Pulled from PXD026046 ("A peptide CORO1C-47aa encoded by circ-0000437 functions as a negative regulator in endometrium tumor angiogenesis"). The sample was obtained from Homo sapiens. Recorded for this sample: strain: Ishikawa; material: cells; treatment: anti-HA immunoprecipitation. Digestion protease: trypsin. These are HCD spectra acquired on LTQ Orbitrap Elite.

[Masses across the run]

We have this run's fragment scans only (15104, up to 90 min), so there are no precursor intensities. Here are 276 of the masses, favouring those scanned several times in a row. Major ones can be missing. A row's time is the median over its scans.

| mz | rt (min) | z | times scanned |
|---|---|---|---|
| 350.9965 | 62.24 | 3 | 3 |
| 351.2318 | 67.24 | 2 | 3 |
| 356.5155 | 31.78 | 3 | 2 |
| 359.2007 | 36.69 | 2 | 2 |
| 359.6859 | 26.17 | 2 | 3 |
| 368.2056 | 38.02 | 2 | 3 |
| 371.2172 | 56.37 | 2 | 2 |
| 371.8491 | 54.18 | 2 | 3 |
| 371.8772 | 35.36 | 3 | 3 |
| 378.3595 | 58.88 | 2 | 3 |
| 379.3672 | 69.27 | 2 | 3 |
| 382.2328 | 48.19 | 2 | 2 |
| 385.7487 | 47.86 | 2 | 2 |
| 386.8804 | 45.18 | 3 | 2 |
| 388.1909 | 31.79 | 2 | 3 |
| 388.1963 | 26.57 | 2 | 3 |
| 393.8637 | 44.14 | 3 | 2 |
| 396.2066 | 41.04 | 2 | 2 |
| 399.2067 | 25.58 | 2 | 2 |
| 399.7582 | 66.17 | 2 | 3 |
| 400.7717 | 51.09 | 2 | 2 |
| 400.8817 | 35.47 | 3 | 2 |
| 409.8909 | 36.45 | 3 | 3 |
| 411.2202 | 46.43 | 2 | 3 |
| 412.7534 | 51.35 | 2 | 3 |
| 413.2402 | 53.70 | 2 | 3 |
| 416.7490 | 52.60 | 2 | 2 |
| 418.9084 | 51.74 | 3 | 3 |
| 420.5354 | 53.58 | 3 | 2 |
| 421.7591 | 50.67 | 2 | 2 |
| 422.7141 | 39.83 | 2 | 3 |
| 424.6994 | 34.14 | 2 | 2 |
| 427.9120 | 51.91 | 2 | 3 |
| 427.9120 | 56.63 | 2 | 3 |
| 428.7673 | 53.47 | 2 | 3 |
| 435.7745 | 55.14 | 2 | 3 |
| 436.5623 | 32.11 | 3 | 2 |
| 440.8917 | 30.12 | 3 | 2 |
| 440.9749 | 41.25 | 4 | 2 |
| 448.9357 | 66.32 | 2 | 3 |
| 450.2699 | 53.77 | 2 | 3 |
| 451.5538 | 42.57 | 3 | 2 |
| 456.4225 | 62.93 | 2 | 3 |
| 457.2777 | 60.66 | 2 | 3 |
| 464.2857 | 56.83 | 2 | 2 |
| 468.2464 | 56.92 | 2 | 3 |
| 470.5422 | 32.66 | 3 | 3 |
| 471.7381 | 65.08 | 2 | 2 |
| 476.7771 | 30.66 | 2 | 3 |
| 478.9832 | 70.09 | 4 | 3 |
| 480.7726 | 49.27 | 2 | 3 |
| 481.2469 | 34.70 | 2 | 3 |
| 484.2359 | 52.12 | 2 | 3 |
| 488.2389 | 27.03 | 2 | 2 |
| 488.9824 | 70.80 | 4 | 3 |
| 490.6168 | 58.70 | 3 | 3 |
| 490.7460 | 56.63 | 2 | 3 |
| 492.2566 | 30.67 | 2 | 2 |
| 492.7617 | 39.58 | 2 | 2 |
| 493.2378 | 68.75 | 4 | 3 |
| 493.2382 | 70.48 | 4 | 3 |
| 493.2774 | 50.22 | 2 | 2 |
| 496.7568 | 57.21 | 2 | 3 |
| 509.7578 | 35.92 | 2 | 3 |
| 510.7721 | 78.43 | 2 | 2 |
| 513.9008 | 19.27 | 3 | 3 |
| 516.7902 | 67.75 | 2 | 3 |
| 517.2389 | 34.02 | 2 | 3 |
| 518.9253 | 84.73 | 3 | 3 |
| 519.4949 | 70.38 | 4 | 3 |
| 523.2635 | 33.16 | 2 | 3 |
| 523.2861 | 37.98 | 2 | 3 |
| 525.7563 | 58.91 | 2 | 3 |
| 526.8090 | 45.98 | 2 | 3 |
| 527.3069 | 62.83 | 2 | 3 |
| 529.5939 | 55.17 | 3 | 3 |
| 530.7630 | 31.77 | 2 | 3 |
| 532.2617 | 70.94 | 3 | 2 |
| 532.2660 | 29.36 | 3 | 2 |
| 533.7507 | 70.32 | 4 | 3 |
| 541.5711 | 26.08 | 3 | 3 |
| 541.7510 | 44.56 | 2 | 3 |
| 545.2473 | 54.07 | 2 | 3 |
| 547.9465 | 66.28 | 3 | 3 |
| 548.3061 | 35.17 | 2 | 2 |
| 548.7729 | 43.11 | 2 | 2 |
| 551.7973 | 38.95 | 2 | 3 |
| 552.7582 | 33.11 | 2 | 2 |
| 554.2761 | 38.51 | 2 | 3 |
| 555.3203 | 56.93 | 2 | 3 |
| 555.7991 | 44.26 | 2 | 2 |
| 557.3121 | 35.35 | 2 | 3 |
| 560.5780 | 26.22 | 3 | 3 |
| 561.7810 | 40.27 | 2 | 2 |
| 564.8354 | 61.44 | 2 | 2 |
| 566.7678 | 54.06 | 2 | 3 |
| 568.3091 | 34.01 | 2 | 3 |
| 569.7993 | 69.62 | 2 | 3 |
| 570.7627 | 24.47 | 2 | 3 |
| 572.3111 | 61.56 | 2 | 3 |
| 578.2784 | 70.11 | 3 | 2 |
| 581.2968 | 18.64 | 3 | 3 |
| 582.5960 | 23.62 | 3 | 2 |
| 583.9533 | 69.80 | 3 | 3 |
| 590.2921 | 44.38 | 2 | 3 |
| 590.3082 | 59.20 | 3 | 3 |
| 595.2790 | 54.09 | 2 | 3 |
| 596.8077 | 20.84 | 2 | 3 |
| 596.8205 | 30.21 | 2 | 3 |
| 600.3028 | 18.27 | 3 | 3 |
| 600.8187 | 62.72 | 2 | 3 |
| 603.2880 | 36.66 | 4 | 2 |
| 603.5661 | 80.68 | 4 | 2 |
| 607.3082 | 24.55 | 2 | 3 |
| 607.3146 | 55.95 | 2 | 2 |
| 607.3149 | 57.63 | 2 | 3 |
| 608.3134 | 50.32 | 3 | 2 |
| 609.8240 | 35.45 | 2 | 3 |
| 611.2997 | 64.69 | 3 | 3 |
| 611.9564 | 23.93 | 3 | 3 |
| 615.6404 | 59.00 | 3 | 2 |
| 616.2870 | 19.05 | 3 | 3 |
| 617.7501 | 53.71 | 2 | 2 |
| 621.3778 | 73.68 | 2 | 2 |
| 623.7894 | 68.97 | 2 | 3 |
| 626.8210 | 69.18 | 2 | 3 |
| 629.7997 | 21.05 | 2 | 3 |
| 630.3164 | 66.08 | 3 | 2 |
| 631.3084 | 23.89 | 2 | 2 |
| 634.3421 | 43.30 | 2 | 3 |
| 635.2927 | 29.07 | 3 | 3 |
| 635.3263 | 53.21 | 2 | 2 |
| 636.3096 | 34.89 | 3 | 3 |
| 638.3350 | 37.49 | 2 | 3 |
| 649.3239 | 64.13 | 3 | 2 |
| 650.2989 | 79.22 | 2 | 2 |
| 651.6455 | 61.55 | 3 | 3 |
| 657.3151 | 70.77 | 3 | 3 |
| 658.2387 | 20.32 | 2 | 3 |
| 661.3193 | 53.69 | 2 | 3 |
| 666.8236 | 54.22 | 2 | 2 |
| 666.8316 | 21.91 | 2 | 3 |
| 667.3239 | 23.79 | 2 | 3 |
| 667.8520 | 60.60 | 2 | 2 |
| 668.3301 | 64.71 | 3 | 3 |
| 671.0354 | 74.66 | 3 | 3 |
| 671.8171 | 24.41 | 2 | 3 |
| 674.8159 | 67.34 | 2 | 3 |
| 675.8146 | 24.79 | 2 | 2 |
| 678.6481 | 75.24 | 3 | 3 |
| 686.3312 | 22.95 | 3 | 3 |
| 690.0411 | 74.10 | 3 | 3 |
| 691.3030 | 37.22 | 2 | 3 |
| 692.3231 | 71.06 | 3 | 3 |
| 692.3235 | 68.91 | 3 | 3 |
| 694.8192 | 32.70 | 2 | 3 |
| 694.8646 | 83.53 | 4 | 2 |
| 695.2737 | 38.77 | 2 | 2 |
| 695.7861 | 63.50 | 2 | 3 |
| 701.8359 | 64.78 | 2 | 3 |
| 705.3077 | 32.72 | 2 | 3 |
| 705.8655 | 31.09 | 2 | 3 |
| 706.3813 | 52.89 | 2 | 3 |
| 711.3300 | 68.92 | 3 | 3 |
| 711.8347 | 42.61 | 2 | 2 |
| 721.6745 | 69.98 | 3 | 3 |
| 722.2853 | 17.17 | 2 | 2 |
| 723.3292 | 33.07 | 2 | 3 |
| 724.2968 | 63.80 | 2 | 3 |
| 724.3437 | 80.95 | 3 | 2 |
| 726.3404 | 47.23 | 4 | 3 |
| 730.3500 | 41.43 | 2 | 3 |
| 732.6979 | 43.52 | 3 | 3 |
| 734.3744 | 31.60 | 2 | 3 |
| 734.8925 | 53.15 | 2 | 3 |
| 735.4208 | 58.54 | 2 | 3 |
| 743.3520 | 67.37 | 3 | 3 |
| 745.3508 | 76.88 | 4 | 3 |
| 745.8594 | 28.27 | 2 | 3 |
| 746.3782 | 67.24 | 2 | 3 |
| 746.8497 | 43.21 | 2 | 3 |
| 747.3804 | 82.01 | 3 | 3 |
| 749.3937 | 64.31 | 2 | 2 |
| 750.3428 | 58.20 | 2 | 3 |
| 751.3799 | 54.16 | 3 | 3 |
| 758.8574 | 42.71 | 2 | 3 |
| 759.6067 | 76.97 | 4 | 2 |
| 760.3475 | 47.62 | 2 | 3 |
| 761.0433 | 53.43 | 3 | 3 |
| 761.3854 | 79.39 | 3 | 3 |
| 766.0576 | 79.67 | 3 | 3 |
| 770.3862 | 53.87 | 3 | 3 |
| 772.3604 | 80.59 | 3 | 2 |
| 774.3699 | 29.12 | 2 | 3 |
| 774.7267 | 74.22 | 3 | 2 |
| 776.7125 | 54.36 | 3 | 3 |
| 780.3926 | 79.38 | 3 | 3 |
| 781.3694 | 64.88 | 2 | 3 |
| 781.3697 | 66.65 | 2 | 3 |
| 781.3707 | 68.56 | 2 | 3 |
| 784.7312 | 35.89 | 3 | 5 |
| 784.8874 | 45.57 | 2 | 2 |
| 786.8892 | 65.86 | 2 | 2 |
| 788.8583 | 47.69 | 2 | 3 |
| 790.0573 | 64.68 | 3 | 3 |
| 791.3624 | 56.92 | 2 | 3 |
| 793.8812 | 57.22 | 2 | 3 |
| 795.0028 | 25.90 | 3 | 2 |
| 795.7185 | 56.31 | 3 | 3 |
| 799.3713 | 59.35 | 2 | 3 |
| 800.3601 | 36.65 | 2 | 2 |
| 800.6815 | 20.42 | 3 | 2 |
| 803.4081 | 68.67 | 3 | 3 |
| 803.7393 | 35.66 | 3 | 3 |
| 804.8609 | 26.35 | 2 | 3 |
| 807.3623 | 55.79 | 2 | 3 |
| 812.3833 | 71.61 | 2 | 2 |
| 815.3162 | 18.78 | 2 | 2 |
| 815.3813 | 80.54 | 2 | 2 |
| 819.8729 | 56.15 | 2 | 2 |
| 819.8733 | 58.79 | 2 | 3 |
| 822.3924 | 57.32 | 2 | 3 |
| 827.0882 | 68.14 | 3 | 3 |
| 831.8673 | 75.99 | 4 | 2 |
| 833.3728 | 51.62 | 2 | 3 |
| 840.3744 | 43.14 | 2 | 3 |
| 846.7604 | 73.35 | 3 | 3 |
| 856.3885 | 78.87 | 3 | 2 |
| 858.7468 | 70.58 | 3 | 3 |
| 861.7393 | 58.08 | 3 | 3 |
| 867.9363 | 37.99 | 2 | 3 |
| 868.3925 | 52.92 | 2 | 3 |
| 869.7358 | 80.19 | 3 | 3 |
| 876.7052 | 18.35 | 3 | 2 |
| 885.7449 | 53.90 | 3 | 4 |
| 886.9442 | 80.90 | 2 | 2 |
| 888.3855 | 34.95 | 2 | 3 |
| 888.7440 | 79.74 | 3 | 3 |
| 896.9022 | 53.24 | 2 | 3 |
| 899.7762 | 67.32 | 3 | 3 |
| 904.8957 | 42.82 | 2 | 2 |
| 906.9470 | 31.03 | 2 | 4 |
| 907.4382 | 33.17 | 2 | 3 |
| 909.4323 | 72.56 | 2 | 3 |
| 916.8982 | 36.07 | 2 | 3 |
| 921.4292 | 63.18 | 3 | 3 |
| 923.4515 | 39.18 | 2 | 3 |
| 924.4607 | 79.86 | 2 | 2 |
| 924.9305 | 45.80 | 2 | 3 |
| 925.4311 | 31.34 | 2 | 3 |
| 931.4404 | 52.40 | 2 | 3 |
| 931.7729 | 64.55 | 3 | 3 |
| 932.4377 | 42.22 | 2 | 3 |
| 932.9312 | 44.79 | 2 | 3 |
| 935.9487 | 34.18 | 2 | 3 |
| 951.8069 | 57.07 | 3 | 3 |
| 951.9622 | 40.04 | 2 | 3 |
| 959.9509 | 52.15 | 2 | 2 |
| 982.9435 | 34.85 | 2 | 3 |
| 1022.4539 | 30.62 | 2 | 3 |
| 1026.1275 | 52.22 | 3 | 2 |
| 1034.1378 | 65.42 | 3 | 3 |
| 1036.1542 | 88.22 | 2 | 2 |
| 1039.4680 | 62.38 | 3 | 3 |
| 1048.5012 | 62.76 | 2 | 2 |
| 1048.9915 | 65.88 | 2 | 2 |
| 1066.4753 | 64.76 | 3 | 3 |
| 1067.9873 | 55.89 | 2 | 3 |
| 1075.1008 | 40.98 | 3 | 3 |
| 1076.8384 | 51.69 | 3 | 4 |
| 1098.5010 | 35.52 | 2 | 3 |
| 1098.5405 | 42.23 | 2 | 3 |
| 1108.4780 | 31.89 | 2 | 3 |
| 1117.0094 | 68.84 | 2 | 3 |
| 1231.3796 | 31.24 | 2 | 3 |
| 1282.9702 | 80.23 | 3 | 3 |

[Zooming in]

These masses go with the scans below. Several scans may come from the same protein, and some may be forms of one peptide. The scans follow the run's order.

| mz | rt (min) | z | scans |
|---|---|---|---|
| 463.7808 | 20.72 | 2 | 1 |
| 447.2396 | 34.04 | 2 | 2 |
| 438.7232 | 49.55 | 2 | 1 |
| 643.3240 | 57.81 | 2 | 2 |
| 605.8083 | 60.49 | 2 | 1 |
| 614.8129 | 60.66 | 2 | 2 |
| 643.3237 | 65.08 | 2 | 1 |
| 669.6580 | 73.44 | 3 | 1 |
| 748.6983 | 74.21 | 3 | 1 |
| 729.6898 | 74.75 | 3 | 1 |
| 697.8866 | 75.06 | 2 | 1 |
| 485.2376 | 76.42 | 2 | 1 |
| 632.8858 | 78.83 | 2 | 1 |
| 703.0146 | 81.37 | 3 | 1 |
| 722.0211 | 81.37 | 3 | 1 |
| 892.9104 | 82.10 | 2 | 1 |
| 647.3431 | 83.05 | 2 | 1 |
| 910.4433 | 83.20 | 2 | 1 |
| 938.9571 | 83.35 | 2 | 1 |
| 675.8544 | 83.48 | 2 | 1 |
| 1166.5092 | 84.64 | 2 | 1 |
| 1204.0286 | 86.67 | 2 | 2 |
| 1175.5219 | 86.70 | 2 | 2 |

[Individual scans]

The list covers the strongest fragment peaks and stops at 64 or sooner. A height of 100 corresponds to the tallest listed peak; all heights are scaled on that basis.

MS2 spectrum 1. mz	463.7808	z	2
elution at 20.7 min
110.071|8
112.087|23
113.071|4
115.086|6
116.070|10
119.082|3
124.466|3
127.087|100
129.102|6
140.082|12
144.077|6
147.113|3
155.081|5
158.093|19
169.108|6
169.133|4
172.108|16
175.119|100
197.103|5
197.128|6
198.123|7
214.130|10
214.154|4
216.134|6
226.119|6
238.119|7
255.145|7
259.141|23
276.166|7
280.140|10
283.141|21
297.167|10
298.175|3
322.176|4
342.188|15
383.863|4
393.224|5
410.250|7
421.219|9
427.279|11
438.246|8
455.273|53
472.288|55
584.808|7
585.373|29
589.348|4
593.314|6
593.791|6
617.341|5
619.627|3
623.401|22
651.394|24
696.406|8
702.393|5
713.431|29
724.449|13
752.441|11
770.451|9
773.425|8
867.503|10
Top candidate: [+57.0215]-RQLPVTR, 0.90
Peak assignments:
112.087,immonium R-NH3
158.093,y1-NH3+
169.133,int PV-CO
175.119,y1+
197.128,int PV
214.130,b1+
259.141,y2-NH3+
276.166,y2+
298.175,int PVT
342.188,b2+
427.279,a3+
438.246,b3-NH3+
455.273,b3+
472.288,y4+
585.373,y5+
623.401,a5+
651.394,b5+
696.406,y6-NH3+
713.431,y6+
724.449,a6+
752.441,b6+

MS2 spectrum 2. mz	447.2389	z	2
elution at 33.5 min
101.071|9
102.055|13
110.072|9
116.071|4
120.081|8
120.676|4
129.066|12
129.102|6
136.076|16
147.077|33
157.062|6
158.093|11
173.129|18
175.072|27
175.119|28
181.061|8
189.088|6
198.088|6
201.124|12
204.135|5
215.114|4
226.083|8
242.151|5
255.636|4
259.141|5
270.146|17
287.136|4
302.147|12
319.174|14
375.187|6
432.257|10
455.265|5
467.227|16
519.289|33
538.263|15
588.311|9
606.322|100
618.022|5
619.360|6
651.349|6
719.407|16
Top candidate: SSISSISGR, 0.99
Peak assignments:
147.077,a2+
157.062,b2-H2O+
158.093,y1-NH3+
173.129,int SI-CO
175.072,b2+
175.119,y1+
201.124,int SI
215.114,y2-NH3+
270.146,b3-H2O+
302.147,y3-NH3+
319.174,y3+
375.187,b4+
432.257,y4+
519.289,y5+
588.311,y6-H2O+
606.322,y6+
719.407,y7+

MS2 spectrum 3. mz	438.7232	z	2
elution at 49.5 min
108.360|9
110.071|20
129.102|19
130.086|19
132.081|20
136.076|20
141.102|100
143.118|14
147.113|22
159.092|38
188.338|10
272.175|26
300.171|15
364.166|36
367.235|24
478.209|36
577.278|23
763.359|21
Top candidate: LWVNGC[+57.0215]K, 0.99
Peak assignments:
129.102,y1-H2O+
130.086,y1-NH3+
147.113,y1+
159.092,immonium W
272.175,a2+
300.171,b2+
364.166,y3+
478.209,y4+
577.278,y5+
763.359,y6+

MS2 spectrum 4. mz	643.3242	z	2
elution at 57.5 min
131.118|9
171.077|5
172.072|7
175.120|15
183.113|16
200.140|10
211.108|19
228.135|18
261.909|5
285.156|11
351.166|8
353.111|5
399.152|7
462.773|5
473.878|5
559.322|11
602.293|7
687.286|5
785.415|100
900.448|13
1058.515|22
Top candidate: LNGTDPED[+57.0215]VIR, 0.65; LNGTDPE[+57.0215]DVIR, 0.05
The fragments leave the site open.
Peak assignments (best match):
172.072,int NG
175.120,y1+
200.140,a2+
211.108,b2-NH3+
228.135,b2+
285.156,b3+
399.152,int PED[+57.0215]
559.322,y4+
785.415,y6+
900.448,y7+
1058.515,y9+

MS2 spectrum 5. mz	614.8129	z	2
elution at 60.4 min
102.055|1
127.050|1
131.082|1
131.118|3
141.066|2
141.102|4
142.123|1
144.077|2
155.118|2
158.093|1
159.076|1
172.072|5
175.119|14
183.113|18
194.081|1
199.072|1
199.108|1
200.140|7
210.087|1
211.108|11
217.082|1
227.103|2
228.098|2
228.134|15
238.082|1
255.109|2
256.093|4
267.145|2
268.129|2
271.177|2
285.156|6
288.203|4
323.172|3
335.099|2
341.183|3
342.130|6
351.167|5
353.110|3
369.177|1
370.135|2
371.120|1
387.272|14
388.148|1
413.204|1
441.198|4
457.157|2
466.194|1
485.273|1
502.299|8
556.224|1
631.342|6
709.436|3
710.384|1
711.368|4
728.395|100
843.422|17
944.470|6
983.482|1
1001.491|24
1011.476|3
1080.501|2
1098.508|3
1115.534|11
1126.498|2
Top candidate: LNGTDPEDVIR, 0.99
Peak assignments:
102.055,immonium E
131.082,int GT-CO
141.066,int GT-H2O
144.077,int NG-CO
158.093,y1-NH3+
159.076,int GT
172.072,int NG
175.119,y1+
199.072,int TD-H2O
199.108,int PE-CO
200.140,a2+
211.108,b2-NH3+
217.082,int TD
227.103,int PE
228.134,b2+
267.145,b3-H2O+
268.129,b3-NH3+
271.177,y2-NH3+
285.156,b3+
288.203,y2+
342.130,int DPE
369.177,b4-NH3+
387.272,y3+
388.148,int NGTD
441.198,int PEDV
457.157,int DPED
485.273,y4-NH3+
502.299,y4+
631.342,y5+
710.384,y6-H2O+
711.368,y6-NH3+
728.395,y6+
843.422,y7+
944.470,y8+
983.482,y9-H2O+
1001.491,y9+
1098.508,y10-NH3+
1115.534,y10+

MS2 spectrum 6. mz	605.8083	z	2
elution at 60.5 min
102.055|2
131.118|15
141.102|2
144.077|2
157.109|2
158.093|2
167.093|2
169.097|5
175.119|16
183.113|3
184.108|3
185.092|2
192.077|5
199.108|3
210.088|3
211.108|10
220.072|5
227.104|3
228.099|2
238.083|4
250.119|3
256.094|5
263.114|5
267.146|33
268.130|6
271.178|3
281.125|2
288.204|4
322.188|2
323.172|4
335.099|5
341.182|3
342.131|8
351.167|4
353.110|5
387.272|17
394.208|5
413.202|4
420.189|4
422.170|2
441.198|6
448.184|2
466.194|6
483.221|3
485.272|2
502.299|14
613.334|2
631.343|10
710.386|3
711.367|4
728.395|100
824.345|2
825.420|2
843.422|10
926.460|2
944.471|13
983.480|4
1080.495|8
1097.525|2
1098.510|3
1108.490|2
Top candidate: LNGT[-18.0106]DPEDVIR, 0.30
Peak assignments:
102.055,immonium E
157.109,y1-H2O+
158.093,y1-NH3+
175.119,y1+
199.108,int PE-CO
211.108,b2-NH3+
227.104,int PE
238.083,int GT[-18.0106]D-H2O
256.094,int GT[-18.0106]D
267.146,b3-H2O+
268.130,b3-NH3+
271.178,y2-NH3+
288.204,y2+
342.131,int DPE
351.167,b4-NH3+
387.272,y3+
441.198,int PEDV
466.194,b5-NH3+
483.221,b5+
485.272,y4-NH3+
502.299,y4+
613.334,y5-H2O+
631.343,y5+
710.386,y6-H2O+
711.367,y6-NH3+
728.395,y6+
824.345,b8+
825.420,y7-H2O+
843.422,y7+
926.460,y8+
983.480,y9+
1080.495,y10-NH3+
1097.525,y10+

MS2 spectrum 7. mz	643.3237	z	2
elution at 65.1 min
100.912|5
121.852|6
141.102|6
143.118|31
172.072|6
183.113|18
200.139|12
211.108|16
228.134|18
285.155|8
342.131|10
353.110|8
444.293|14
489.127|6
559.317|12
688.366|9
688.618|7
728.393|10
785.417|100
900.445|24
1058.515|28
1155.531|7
Top candidate: LNGTDPED[+57.0215]VIR, 0.35; LNGTDPE[+57.0215]DVIR, 0.05
The fragments leave the site open.
Peak assignments (best match):
172.072,int NG
200.139,a2+
211.108,b2-NH3+
228.134,b2+
285.155,b3+
342.131,int DPE
559.317,y4+
688.366,y5+
785.417,y6+
900.445,y7+
1058.515,y9+
1155.531,y10-NH3+

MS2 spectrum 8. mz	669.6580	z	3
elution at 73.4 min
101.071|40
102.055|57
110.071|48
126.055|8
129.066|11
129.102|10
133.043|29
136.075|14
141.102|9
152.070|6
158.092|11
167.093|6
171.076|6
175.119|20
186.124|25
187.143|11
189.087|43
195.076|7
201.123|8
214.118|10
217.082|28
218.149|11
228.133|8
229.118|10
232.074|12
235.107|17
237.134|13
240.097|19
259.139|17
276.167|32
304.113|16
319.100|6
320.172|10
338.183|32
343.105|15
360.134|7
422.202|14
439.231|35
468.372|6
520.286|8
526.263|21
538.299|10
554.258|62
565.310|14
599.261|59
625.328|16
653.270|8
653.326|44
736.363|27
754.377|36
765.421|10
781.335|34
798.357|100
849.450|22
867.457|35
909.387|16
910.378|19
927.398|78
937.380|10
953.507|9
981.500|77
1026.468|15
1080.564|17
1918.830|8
Top candidate: SESIHVTLNVEQAC[+57.0215]YTR, 0.99
Peak assignments:
101.071,immonium Q
102.055,immonium E
110.071,immonium H
133.043,immonium C(cam)
136.075,immonium Y
158.092,y1-NH3+
175.119,y1+
186.124,int NV-CO
189.087,a2+
201.123,int SI
214.118,int NV
217.082,b2+
228.133,int LN
229.118,int VE
232.074,int AC[+57.0215]
237.134,int HV
259.139,y2-NH3+
276.167,y2+
304.113,b3+
320.172,int SIH-H2O
338.183,int SIH
360.134,int QAC[+57.0215]
422.202,y3-NH3+
439.231,y3+
526.263,a5+
554.258,b5+
599.261,y4+
625.328,a6+
653.270,y5-NH3+
653.326,b6+
736.363,b7-H2O+
754.377,b7+
781.335,y6-NH3+
798.357,y6+
849.450,b8-H2O+
867.457,b8+
909.387,y7-H2O+
910.378,y7-NH3+
927.398,y7+
953.507,a9+
981.500,b9+
1026.468,y8+
1080.564,b10+

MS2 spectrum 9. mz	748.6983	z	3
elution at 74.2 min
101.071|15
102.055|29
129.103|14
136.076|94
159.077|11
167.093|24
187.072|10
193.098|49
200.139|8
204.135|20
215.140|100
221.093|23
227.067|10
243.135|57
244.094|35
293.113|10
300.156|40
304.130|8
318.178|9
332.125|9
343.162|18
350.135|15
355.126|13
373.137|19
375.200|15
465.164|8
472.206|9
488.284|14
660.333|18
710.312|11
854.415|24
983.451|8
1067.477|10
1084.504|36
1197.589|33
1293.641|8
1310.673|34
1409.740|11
Top candidate: IEGYEDQVLITEH[+57.0215]GDLGNGK, 0.70
Peak assignments:
101.071,immonium Q
102.055,immonium E
129.103,y1-H2O+
136.076,immonium Y
159.077,int EG-CO
187.072,int EG
193.098,int GY-CO
204.135,y2+
215.140,a2+
221.093,int GY
243.135,b2+
244.094,int DQ
293.113,int YE
300.156,b3+
318.178,y3+
332.125,int EGY-H2O
343.162,int DQV
350.135,int EGY
355.126,int EDQ-H2O
373.137,int EDQ
375.200,y4+
465.164,int GYED
472.206,int EDQV
488.284,y5+
660.333,y7+
854.415,y8+
983.451,y9+
1067.477,y10-NH3+
1084.504,y10+
1197.589,y11+
1293.641,y12-NH3+
1310.673,y12+
1409.740,y13+

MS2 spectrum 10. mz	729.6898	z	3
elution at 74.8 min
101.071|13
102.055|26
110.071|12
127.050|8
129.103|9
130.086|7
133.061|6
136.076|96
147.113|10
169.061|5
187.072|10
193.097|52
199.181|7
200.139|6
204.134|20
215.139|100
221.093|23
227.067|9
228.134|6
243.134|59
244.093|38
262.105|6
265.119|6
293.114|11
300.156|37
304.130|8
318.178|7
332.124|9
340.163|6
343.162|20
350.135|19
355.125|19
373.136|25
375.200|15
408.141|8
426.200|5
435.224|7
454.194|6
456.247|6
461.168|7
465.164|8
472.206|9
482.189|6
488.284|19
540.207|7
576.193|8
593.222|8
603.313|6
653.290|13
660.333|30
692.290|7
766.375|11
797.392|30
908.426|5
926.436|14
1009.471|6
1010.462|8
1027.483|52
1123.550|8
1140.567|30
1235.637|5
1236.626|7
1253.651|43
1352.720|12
Top candidate: IEGYEDQVLITEHGDLGNGK, 0.99
Peak assignments:
101.071,immonium Q
102.055,immonium E
110.071,immonium H
129.103,y1-H2O+
130.086,y1-NH3+
136.076,immonium Y
147.113,y1+
169.061,int EG-H2O
187.072,int EG
193.097,int GY-CO
200.139,int QV-CO
204.134,y2+
215.139,a2+
221.093,int GY
228.134,int QV
243.134,b2+
244.093,int DQ
265.119,int YE-CO
293.114,int YE
300.156,b3+
318.178,y3+
332.124,int EGY-H2O
343.162,int DQV
350.135,int EGY
355.125,int EDQ-H2O
373.136,int EDQ
375.200,y4+
408.141,int YED
456.247,int DQVL
465.164,int GYED
472.206,int EDQV
488.284,y5+
603.313,y6+
660.333,y7+
797.392,y8+
908.426,y9-H2O+
926.436,y9+
1009.471,y10-H2O+
1010.462,y10-NH3+
1027.483,y10+
1123.550,y11-NH3+
1140.567,y11+
1235.637,y12-H2O+
1236.626,y12-NH3+
1253.651,y12+
1352.720,y13+

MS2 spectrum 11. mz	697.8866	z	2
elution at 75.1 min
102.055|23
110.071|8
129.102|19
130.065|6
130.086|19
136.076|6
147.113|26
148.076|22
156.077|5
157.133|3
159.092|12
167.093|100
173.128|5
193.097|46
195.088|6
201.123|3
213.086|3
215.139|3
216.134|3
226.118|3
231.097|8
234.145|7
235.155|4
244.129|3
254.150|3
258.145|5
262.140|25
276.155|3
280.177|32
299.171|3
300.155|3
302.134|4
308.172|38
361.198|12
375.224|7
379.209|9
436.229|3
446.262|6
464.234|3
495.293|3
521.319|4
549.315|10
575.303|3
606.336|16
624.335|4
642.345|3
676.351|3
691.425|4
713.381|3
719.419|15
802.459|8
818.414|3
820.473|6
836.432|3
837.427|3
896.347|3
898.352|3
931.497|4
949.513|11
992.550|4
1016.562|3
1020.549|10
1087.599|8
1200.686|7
Top candidate: H[+57.0215]LAGLGLTEAIDK, 0.60; [+57.0215]-HLAGLGLTEAIDK, 0.30
The fragments leave the site open.
Peak assignments (best match):
102.055,immonium E
110.071,immonium H
129.102,y1-H2O+
130.086,y1-NH3+
147.113,y1+
167.093,a1+
213.086,int TE-H2O
215.139,int LT
231.097,int TE
244.129,y2-H2O+
262.140,y2+
280.177,a2+
299.171,int AGLG
300.155,int AID
302.134,int TEA
308.172,b2+
361.198,b3-H2O+
375.224,y3+
379.209,b3+
436.229,b4+
446.262,y4+
521.319,a5+
549.315,b5+
575.303,y5+
606.336,b6+
676.351,y6+
691.425,a7+
719.419,b7+
802.459,b8-H2O+
820.473,b8+
931.497,b9-H2O+
949.513,b9+
992.550,a10+
1016.562,y10+
1020.549,b10+
1087.599,y11+
1200.686,y12+

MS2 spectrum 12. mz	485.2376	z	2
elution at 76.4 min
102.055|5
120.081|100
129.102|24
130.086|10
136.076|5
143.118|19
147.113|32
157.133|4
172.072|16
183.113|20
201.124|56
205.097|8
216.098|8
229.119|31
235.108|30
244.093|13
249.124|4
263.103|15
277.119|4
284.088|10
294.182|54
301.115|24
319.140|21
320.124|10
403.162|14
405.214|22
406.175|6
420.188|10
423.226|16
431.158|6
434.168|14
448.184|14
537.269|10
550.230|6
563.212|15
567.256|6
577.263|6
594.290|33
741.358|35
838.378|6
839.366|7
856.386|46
Top candidate: IDFGNEFK, 0.99
Peak assignments:
102.055,immonium E
120.081,immonium F
129.102,y1-H2O+
130.086,y1-NH3+
147.113,y1+
172.072,int GN
201.124,a2+
205.097,int FG
216.098,int NE-CO
229.119,b2+
235.108,int DF-CO
244.093,int NE
249.124,int EF-CO
263.103,int DF
277.119,int EF
294.182,y2+
301.115,int GNE
319.140,int FGN
320.124,int DFG
405.214,y3-H2O+
423.226,y3+
434.168,int DFGN
448.184,int FGNE
537.269,y4+
577.263,y5-NH3+
594.290,y5+
741.358,y6+
838.378,y7-H2O+
839.366,y7-NH3+
856.386,y7+

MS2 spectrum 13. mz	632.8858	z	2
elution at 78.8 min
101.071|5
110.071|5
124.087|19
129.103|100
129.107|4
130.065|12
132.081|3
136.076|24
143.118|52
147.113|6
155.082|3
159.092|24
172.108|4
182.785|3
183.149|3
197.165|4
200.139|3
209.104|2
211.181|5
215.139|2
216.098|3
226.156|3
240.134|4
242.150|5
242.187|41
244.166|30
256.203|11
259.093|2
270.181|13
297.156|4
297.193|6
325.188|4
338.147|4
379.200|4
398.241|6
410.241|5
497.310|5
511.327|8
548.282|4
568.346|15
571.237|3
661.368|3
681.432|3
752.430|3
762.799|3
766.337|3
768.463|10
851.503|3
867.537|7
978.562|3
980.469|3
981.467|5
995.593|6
Top candidate: [+57.0215]-VLQVSIGPGLPK, 0.70
Peak assignments:
101.071,immonium Q
129.103,a1+
147.113,y1+
155.082,int GP
226.156,y2-H2O+
242.150,int LQ
242.187,a2+
244.166,y2+
270.181,b2+
325.188,int IGPG
398.241,b3+
497.310,b4+
511.327,y5+
568.346,y6+
681.432,y7+
768.463,y8+
851.503,b8+
867.537,y9+
978.562,y10-NH3+
995.593,y10+

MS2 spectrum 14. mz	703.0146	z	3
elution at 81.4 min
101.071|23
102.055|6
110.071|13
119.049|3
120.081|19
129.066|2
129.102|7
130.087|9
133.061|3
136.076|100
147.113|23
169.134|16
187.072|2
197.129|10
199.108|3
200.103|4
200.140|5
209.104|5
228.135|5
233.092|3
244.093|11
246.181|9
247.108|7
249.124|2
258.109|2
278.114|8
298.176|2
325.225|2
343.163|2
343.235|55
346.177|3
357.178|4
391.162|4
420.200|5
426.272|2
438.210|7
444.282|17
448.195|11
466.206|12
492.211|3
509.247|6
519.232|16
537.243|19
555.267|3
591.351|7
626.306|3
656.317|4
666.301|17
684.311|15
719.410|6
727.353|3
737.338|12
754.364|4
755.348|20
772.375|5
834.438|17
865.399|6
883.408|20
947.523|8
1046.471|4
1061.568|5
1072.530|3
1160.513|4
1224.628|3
Top candidate: EGAAHAFAQYNLDQFTPVK, 0.99
Peak assignments:
101.071,immonium Q
102.055,a1+
110.071,immonium H
120.081,immonium F
129.066,int GA
129.102,y1-H2O+
130.087,y1-NH3+
136.076,immonium Y
147.113,y1+
169.134,int PV-CO
187.072,b2+
197.129,int PV
199.108,int TP
200.103,int AQ
200.140,int NL-CO
209.104,int AH
228.135,int NL
244.093,int DQ
246.181,y2+
249.124,int FT
258.109,b3+
278.114,int YN
298.176,int TPV
325.225,y3-H2O+
343.163,int NLD
343.235,y3+
346.177,int FTP
357.178,int LDQ
391.162,int DQF
426.272,y4-H2O+
438.210,a5+
444.282,y4+
448.195,b5-H2O+
466.206,b5+
492.211,int DQFT
509.247,a6+
519.232,b6-H2O+
537.243,b6+
591.351,y5+
656.317,a7+
666.301,b7-H2O+
684.311,b7+
719.410,y6+
727.353,a8+
737.338,b8-H2O+
755.348,b8+
834.438,y7+
865.399,b9-H2O+
883.408,b9+
947.523,y8+
1046.471,b10+
1061.568,y9+
1160.513,b11+
1224.628,y10+

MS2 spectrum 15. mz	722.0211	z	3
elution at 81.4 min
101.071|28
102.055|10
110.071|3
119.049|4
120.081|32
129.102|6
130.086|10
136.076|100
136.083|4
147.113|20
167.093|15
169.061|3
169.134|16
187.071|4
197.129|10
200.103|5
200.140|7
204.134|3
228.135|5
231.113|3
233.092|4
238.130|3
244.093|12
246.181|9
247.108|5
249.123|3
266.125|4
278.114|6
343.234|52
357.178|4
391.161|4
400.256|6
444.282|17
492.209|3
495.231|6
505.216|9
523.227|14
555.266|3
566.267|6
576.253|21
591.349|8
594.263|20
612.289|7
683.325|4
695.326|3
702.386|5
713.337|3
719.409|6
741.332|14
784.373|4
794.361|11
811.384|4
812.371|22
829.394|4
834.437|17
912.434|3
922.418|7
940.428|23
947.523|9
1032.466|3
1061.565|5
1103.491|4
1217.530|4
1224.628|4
Compared with scan 14, this peptide measures about 57.02 Da heavier. Recurring here: that scan's y3+, y4+, y5+, y6+, y7+, y8+, y9+ and y10+. Moved by the same mass: scan 14's b2+ to 244.093, b5+ to 523.227, b6+ to 594.263, b7+ to 741.332, b8+ to 812.371.
Top candidate: [+57.0215]-EGAAHAFAQYNLDQFTPVK, 0.85
Peak assignments:
101.071,immonium Q
102.055,immonium E
110.071,immonium H
120.081,immonium F
129.102,y1-H2O+
130.086,y1-NH3+
136.076,immonium Y
147.113,y1+
169.134,int PV-CO
187.071,b1+
197.129,int PV
200.103,int AQ
200.140,int NL-CO
228.135,int NL
231.113,int FT-H2O
244.093,b2+
246.181,y2+
249.123,int FT
278.114,int YN
343.234,y3+
357.178,int LDQ
391.161,int DQF
444.282,y4+
492.209,int DQFT
495.231,a5+
505.216,b5-H2O+
523.227,b5+
566.267,a6+
576.253,b6-H2O+
591.349,y5+
594.263,b6+
702.386,y6-NH3+
713.337,a7+
719.409,y6+
741.332,b7+
784.373,a8+
794.361,b8-H2O+
812.371,b8+
834.437,y7+
912.434,a9+
922.418,b9-H2O+
940.428,b9+
947.523,y8+
1061.565,y9+
1103.491,b10+
1217.530,b11+
1224.628,y10+

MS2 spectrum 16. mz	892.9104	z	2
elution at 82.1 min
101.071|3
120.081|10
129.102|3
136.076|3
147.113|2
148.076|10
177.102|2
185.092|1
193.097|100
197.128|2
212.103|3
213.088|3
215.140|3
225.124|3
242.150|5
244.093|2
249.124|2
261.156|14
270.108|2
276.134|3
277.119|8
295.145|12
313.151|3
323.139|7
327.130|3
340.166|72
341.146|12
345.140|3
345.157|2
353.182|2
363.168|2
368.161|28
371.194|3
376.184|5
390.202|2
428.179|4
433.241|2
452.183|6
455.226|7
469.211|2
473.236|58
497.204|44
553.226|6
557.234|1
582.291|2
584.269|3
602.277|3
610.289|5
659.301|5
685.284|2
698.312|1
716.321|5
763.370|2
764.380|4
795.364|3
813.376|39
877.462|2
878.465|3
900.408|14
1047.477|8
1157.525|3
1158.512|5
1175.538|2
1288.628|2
Top candidate: [+57.0215]-YFEIQFSPGGEPDGGK, 0.75
Peak assignments:
101.071,immonium Q
120.081,immonium F
129.102,y1-H2O+
136.076,immonium Y
147.113,y1+
185.092,int SP
193.097,a1+
212.103,int PGG
213.088,int PD
242.150,int IQ
244.093,int GGE
249.124,int FE-CO
261.156,y3+
270.108,int PDG
276.134,int QF
277.119,int FE
327.130,int PDGG
340.166,a2+
341.146,int PGGE
345.157,int QFS-H2O
353.182,int EIQ-H2O
363.168,int QFS
368.161,b2+
371.194,int EIQ
376.184,y4+
390.202,int FEI
455.226,y5-H2O+
469.211,a3+
473.236,y5+
497.204,b3+
553.226,int PGGEPD
582.291,a4+
584.269,y6-H2O+
602.277,y6+
610.289,b4+
659.301,y7+
698.312,y8-H2O+
716.321,y8+
795.364,y9-H2O+
813.376,y9+
900.408,y10+
1047.477,y11+
1157.525,y12-H2O+
1158.512,y12-NH3+
1175.538,y12+
1288.628,y13+

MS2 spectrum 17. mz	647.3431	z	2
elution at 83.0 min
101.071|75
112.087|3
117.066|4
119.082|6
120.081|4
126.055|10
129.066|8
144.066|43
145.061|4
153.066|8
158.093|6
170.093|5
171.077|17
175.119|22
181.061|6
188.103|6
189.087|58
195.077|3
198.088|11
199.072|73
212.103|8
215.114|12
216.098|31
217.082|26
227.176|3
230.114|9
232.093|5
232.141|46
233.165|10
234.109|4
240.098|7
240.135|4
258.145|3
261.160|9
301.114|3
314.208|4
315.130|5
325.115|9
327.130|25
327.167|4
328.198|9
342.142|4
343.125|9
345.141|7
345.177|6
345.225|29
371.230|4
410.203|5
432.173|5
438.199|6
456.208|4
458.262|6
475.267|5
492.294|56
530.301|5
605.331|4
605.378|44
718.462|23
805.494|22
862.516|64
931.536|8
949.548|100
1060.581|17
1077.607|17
Top candidate: DTQSGSLLFIGR, 0.99
Peak assignments:
101.071,immonium Q
112.087,immonium R-NH3
117.066,int SG-CO
120.081,immonium F
145.061,int SG
158.093,y1-NH3+
175.119,y1+
188.103,int QS-CO
189.087,a2+
198.088,int QS-H2O
199.072,b2-H2O+
212.103,int TQ-H2O
215.114,y2-NH3+
216.098,int QS
217.082,b2+
227.176,int LL
230.114,int TQ
232.093,int SGS
232.141,y2+
233.165,int LF-CO
240.135,int GSL-H2O
258.145,int GSL
261.160,int LF
314.208,int SLL
327.130,b3-H2O+
328.198,y3-NH3+
345.141,b3+
345.177,int SGSL
345.225,y3+
371.230,int GSLL
432.173,b4+
475.267,y4-NH3+
492.294,y4+
530.301,y10-H2O++
605.378,y5+
718.462,y6+
805.494,y7+
862.516,y8+
931.536,y9-H2O+
949.548,y9+
1060.581,y10-NH3+
1077.607,y10+

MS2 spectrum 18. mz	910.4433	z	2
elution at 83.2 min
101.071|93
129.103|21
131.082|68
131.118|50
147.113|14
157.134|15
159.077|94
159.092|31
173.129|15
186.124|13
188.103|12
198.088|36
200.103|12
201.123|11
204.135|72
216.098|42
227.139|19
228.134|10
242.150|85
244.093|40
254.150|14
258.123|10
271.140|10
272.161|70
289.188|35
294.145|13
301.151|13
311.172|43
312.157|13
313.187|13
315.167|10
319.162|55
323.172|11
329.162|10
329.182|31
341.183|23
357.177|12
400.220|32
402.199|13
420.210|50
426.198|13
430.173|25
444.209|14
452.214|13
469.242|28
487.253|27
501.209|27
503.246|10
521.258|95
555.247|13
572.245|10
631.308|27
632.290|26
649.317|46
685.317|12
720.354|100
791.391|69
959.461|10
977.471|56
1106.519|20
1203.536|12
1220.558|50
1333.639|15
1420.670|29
Top candidate: SALQSINEWAAQTTDGK, 0.99
Peak assignments:
101.071,immonium Q
129.103,y1-H2O+
131.082,a2+
147.113,y1+
159.077,b2+
159.092,immonium W
173.129,int SI-CO
186.124,y2-H2O+
188.103,int QS-CO
198.088,int QS-H2O
200.103,int AQ
201.123,int SI
204.135,y2+
216.098,int QS
228.134,int IN
242.150,int LQ
244.093,int NE
254.150,b3-H2O+
258.123,int WA
271.140,int AAQ
272.161,b3+
301.151,y3-H2O+
311.172,int LQS-H2O
313.187,int ALQ
315.167,int SIN
319.162,y3+
329.162,int WAA
329.182,int LQS
357.177,int INE
400.220,b4+
402.199,y4-H2O+
420.210,y4+
430.173,int NEW
444.209,int SINE
469.242,b5-H2O+
487.253,b5+
501.209,int NEWA
503.246,y5-H2O+
521.258,y5+
631.308,y6-H2O+
632.290,y6-NH3+
649.317,y6+
720.354,y7+
791.391,y8+
959.461,y9-H2O+
977.471,y9+
1106.519,y10+
1203.536,y11-NH3+
1220.558,y11+
1333.639,y12+
1420.670,y13+

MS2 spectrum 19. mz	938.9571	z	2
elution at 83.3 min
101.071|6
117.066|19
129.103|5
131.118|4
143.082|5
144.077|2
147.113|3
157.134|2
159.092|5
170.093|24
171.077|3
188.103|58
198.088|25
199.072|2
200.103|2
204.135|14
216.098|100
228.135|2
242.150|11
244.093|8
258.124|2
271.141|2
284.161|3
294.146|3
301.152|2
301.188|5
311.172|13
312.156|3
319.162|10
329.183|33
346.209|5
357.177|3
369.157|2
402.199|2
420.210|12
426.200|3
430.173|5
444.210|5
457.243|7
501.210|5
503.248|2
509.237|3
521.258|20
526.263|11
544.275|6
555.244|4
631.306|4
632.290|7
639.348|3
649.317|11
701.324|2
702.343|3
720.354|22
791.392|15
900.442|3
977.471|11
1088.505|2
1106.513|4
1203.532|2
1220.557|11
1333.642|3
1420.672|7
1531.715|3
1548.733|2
Compared with scan 18, this peptide measures about 57.03 Da heavier. The peaks in common include that scan's y6+, y7+, y8+, y9+, y10+, y11+, y12+ and y13+. Moved by the same mass: scan 18's b2+ to 216.098, b3+ to 329.183, b4+ to 457.243, b5+ to 544.275.
Top candidate: [+57.0215]-SALQSINEWAAQTTDGK, 0.65
Peak assignments:
101.071,immonium Q
117.066,a1+
129.103,y1-H2O+
143.082,int AA
147.113,y1+
159.092,immonium W
188.103,a2+
198.088,b2-H2O+
200.103,int AQ
204.135,y2+
216.098,b2+
228.135,int IN
242.150,int LQ
244.093,int NE
258.124,int WA
271.141,int AAQ
301.152,y3-H2O+
301.188,a3+
311.172,b3-H2O+
319.162,y3+
329.183,b3+
357.177,int INE
402.199,y4-H2O+
420.210,y4+
430.173,int NEW
444.210,int SINE
457.243,b4+
501.210,int NEWA
503.248,y5-H2O+
521.258,y5+
526.263,b5-H2O+
544.275,b5+
631.306,y6-H2O+
632.290,y6-NH3+
639.348,b6-H2O+
649.317,y6+
702.343,y7-H2O+
720.354,y7+
791.392,y8+
900.442,b8+
977.471,y9+
1088.505,y10-H2O+
1106.513,y10+
1203.532,y11-NH3+
1220.557,y11+
1333.642,y12+
1420.672,y13+
1531.715,y14-NH3+
1548.733,y14+

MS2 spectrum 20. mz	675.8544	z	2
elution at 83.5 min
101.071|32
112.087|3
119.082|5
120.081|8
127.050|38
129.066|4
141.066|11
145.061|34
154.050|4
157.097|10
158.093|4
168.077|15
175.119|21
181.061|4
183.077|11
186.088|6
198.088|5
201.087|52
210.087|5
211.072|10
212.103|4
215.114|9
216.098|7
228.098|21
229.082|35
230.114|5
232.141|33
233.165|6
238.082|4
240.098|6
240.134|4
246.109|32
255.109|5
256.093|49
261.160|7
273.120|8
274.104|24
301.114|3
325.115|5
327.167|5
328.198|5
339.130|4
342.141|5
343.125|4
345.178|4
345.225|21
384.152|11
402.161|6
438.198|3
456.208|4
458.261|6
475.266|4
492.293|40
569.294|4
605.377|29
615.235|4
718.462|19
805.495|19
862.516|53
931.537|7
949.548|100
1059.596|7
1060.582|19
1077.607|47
Compared with scan 17, this peptide measures about 57.02 Da heavier. Recurring here: that scan's y3+, y4+, y5+, y6+, y7+, y8+, y9+ and y10+. Shifted by that mass: scan 17's b2+ to 274.104, b3+ to 402.161.
Top candidate: [+57.0215]-DTQSGSLLFIGR, 0.70
Peak assignments:
101.071,immonium Q
112.087,immonium R-NH3
120.081,immonium F
145.061,a1+
158.093,y1-NH3+
175.119,y1+
198.088,int QS-H2O
212.103,int TQ-H2O
215.114,y2-NH3+
216.098,int QS
230.114,int TQ
232.141,y2+
233.165,int LF-CO
246.109,a2+
255.109,int QSG-H2O
256.093,b2-H2O+
261.160,int LF
273.120,int QSG
274.104,b2+
328.198,y3-NH3+
345.178,int SGSL
345.225,y3+
384.152,b3-H2O+
402.161,b3+
475.266,y4-NH3+
492.293,y4+
605.377,y5+
615.235,b6-H2O+
718.462,y6+
805.495,y7+
862.516,y8+
931.537,y9-H2O+
949.548,y9+
1059.596,y10-H2O+
1060.582,y10-NH3+
1077.607,y10+

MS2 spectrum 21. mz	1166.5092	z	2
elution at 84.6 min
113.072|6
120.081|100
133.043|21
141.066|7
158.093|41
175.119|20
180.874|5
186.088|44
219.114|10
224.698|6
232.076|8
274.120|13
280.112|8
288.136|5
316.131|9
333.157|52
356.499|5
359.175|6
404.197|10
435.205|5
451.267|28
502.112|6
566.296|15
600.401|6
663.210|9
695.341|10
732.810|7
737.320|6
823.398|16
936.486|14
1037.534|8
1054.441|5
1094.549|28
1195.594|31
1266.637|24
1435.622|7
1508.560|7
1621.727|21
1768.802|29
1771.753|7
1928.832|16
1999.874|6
Top candidate: NAFAC[+57.0215]FD[-18.0106]EEATGTIQEDYLR, 0.65; NAFAC[+57.0215]FDE[-18.0106]EATGTIQEDYLR, 0.10; NAFAC[+57.0215]FDEE[-18.0106]ATGTIQEDYLR, 0.10
The fragments leave the site open.
Peak assignments (best match):
120.081,immonium F
133.043,immonium C(cam)
158.093,a2+
175.119,y1+
186.088,b2+
219.114,int AF
232.076,int AC[+57.0215]
316.131,b3-NH3+
333.157,b3+
404.197,b4+
451.267,y3+
566.296,y4+
695.341,y5+
823.398,y6+
936.486,y7+
1037.534,y8+
1094.549,y9+
1195.594,y10+
1266.637,y11+
1621.727,y14+
1768.802,y15+
1928.832,y16+
1999.874,y17+

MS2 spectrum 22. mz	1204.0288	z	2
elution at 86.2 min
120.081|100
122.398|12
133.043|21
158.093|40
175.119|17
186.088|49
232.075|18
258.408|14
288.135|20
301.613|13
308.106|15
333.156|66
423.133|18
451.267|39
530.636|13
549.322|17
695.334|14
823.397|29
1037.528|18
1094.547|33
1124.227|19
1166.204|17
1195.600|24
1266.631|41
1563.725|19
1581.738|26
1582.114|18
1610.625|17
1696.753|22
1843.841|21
Top candidate: NAFAC[+57.0215]FDE[+57.0215]EATGTIQEDYLR, 0.35; NAFAC[+57.0215]FDEE[+57.0215]ATGTIQEDYLR, 0.35
The fragments leave the site open.
Peak assignments (best match):
120.081,immonium F
133.043,immonium C(cam)
158.093,a2+
175.119,y1+
186.088,b2+
232.075,int AC[+57.0215]
308.106,int C[+57.0215]F
333.156,b3+
423.133,int C[+57.0215]FD
451.267,y3+
695.334,y5+
823.397,y6+
1037.528,y8+
1094.547,y9+
1195.600,y10+
1266.631,y11+
1563.725,y13-H2O+
1581.738,y13+
1696.753,y14+
1843.841,y15+

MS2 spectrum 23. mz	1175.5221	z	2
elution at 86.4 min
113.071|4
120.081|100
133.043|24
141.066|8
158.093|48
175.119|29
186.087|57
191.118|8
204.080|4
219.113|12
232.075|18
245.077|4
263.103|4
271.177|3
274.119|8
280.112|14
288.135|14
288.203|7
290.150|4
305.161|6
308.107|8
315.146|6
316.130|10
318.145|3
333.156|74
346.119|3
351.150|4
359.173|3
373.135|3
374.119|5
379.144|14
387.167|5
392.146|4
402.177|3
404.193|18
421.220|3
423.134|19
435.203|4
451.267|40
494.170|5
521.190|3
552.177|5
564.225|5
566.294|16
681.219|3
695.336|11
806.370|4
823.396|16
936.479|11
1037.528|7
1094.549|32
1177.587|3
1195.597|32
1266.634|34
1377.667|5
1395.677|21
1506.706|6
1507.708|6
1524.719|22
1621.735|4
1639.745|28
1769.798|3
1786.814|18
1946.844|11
Top candidate: NAFAC[+57.0215]FDEEATGTIQEDYLR, 0.99
Peak assignments:
120.081,immonium F
133.043,immonium C(cam)
158.093,a2+
175.119,y1+
186.087,b2+
191.118,int AF-CO
204.080,int AC[+57.0215]-CO
219.113,int AF
232.075,int AC[+57.0215]
245.077,int DE
263.103,int FD
271.177,y2-NH3+
280.112,int C[+57.0215]F-CO
288.203,y2+
290.150,int AFA
305.161,a3+
308.107,int C[+57.0215]F
315.146,b3-H2O+
316.130,b3-NH3+
333.156,b3+
373.135,int QED
374.119,int DEE
379.144,int FAC[+57.0215]
387.167,b4-NH3+
392.146,int FDE
404.193,b4+
423.134,int C[+57.0215]FD
451.267,y3+
494.170,int AC[+57.0215]FD
521.190,int FDEE
552.177,int C[+57.0215]FDE
564.225,b5+
566.294,y4+
695.336,y5+
806.370,y6-NH3+
823.396,y6+
936.479,y7+
1037.528,y8+
1094.549,y9+
1177.587,y10-H2O+
1195.597,y10+
1266.634,y11+
1377.667,y12-H2O+
1395.677,y12+
1506.706,y13-H2O+
1507.708,y13-H2O+ isotope
1524.719,y13+
1621.735,y14-H2O+
1639.745,y14+
1769.798,y15-NH3+
1786.814,y15+
1946.844,y16+

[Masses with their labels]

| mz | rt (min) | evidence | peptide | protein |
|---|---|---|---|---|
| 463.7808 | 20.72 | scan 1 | [+57.0215]-RQLPVTR | CAPZA2 (or a close relative) |
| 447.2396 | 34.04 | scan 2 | SSISSISGR | PHLDB2 |
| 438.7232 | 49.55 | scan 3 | LWVNGC[+57.0215]K | DAPK1 |
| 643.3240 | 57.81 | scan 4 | LNGTDPED[+57.0215]VIR (uncertain) | MYL12A (or a close relative), if the peptide is right |
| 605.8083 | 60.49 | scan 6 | LNGT[-18.0106]DPEDVIR (only a guess) | MYL12A (or a close relative), if the peptide is right |
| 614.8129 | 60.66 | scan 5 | LNGTDPEDVIR | MYL12A (or a close relative) |
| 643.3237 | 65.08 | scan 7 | LNGTDPED[+57.0215]VIR (only a guess) | MYL12A (or a close relative), if the peptide is right |
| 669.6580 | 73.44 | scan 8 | SESIHVTLNVEQAC[+57.0215]YTR | MYO1E |
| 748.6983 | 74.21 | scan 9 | IEGYEDQVLITEH[+57.0215]GDLGNGK (uncertain) | CAPZA2, if the peptide is right |
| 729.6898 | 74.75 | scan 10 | IEGYEDQVLITEHGDLGNGK | CAPZA2 |
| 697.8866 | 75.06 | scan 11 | H[+57.0215]LAGLGLTEAIDK (site uncertain) | SERPINH1 |
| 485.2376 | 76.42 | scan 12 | IDFGNEFK | DAPK1 |
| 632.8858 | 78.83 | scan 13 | [+57.0215]-VLQVSIGPGLPK (uncertain) | MYO1E, if the peptide is right |
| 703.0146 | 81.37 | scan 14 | EGAAHAFAQYNLDQFTPVK | CAPZA2 |
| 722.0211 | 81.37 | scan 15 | [+57.0215]-EGAAHAFAQYNLDQFTPVK | CAPZA2 |
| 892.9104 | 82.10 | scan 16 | [+57.0215]-YFEIQFSPGGEPDGGK (uncertain) | MYO1E, if the peptide is right |
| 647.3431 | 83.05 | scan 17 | DTQSGSLLFIGR | SERPINH1 |
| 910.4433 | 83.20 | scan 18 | SALQSINEWAAQTTDGK | SERPINH1 |
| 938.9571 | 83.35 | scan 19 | [+57.0215]-SALQSINEWAAQTTDGK (uncertain) | SERPINH1, if the peptide is right |
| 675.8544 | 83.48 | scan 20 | [+57.0215]-DTQSGSLLFIGR (uncertain) | SERPINH1, if the peptide is right |
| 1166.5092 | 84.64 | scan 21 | NAFAC[+57.0215]FD[-18.0106]EEATGTIQEDYLR (site uncertain) | MYL12A (or a close relative) |
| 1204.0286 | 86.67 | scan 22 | NAFAC[+57.0215]FDE[+57.0215]EATGTIQEDYLR (only a guess) | MYL12A (or a close relative), if the peptide is right |
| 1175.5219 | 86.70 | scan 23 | NAFAC[+57.0215]FDEEATGTIQEDYLR | MYL12A (or a close relative) |

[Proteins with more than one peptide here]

- Scans 1, 10, 14 and 15: 3 peptides of F-actin-capping protein subunit alpha-2 (CAPZA2, P47755). These scans cover residues 48-86 and 260-266 of its 286 residues. 1 of the peptides could also come from a close relative. Scan 9 may belong here too.
- Scans 3 and 12: 2 peptides of Death-associated protein kinase 1 (DAPK1, P53355). These scans cover residues 168-175 and 1169-1175 of its 1430 residues.
- Scans 5, 21 and 23: 2 peptides of Myosin regulatory light chain 12A (MYL12A, P19105). These scans cover residues 93-123 of its 171 residues. Each could also come from a close relative. Scans 4, 6, 7 and 22 may belong here too.
- Scans 11, 17 and 18: 3 peptides of Serpin H1 (SERPINH1, P50454). These scans cover residues 168-184, 320-332 and 394-405 of its 418 residues. Scans 19 and 20 may belong here too.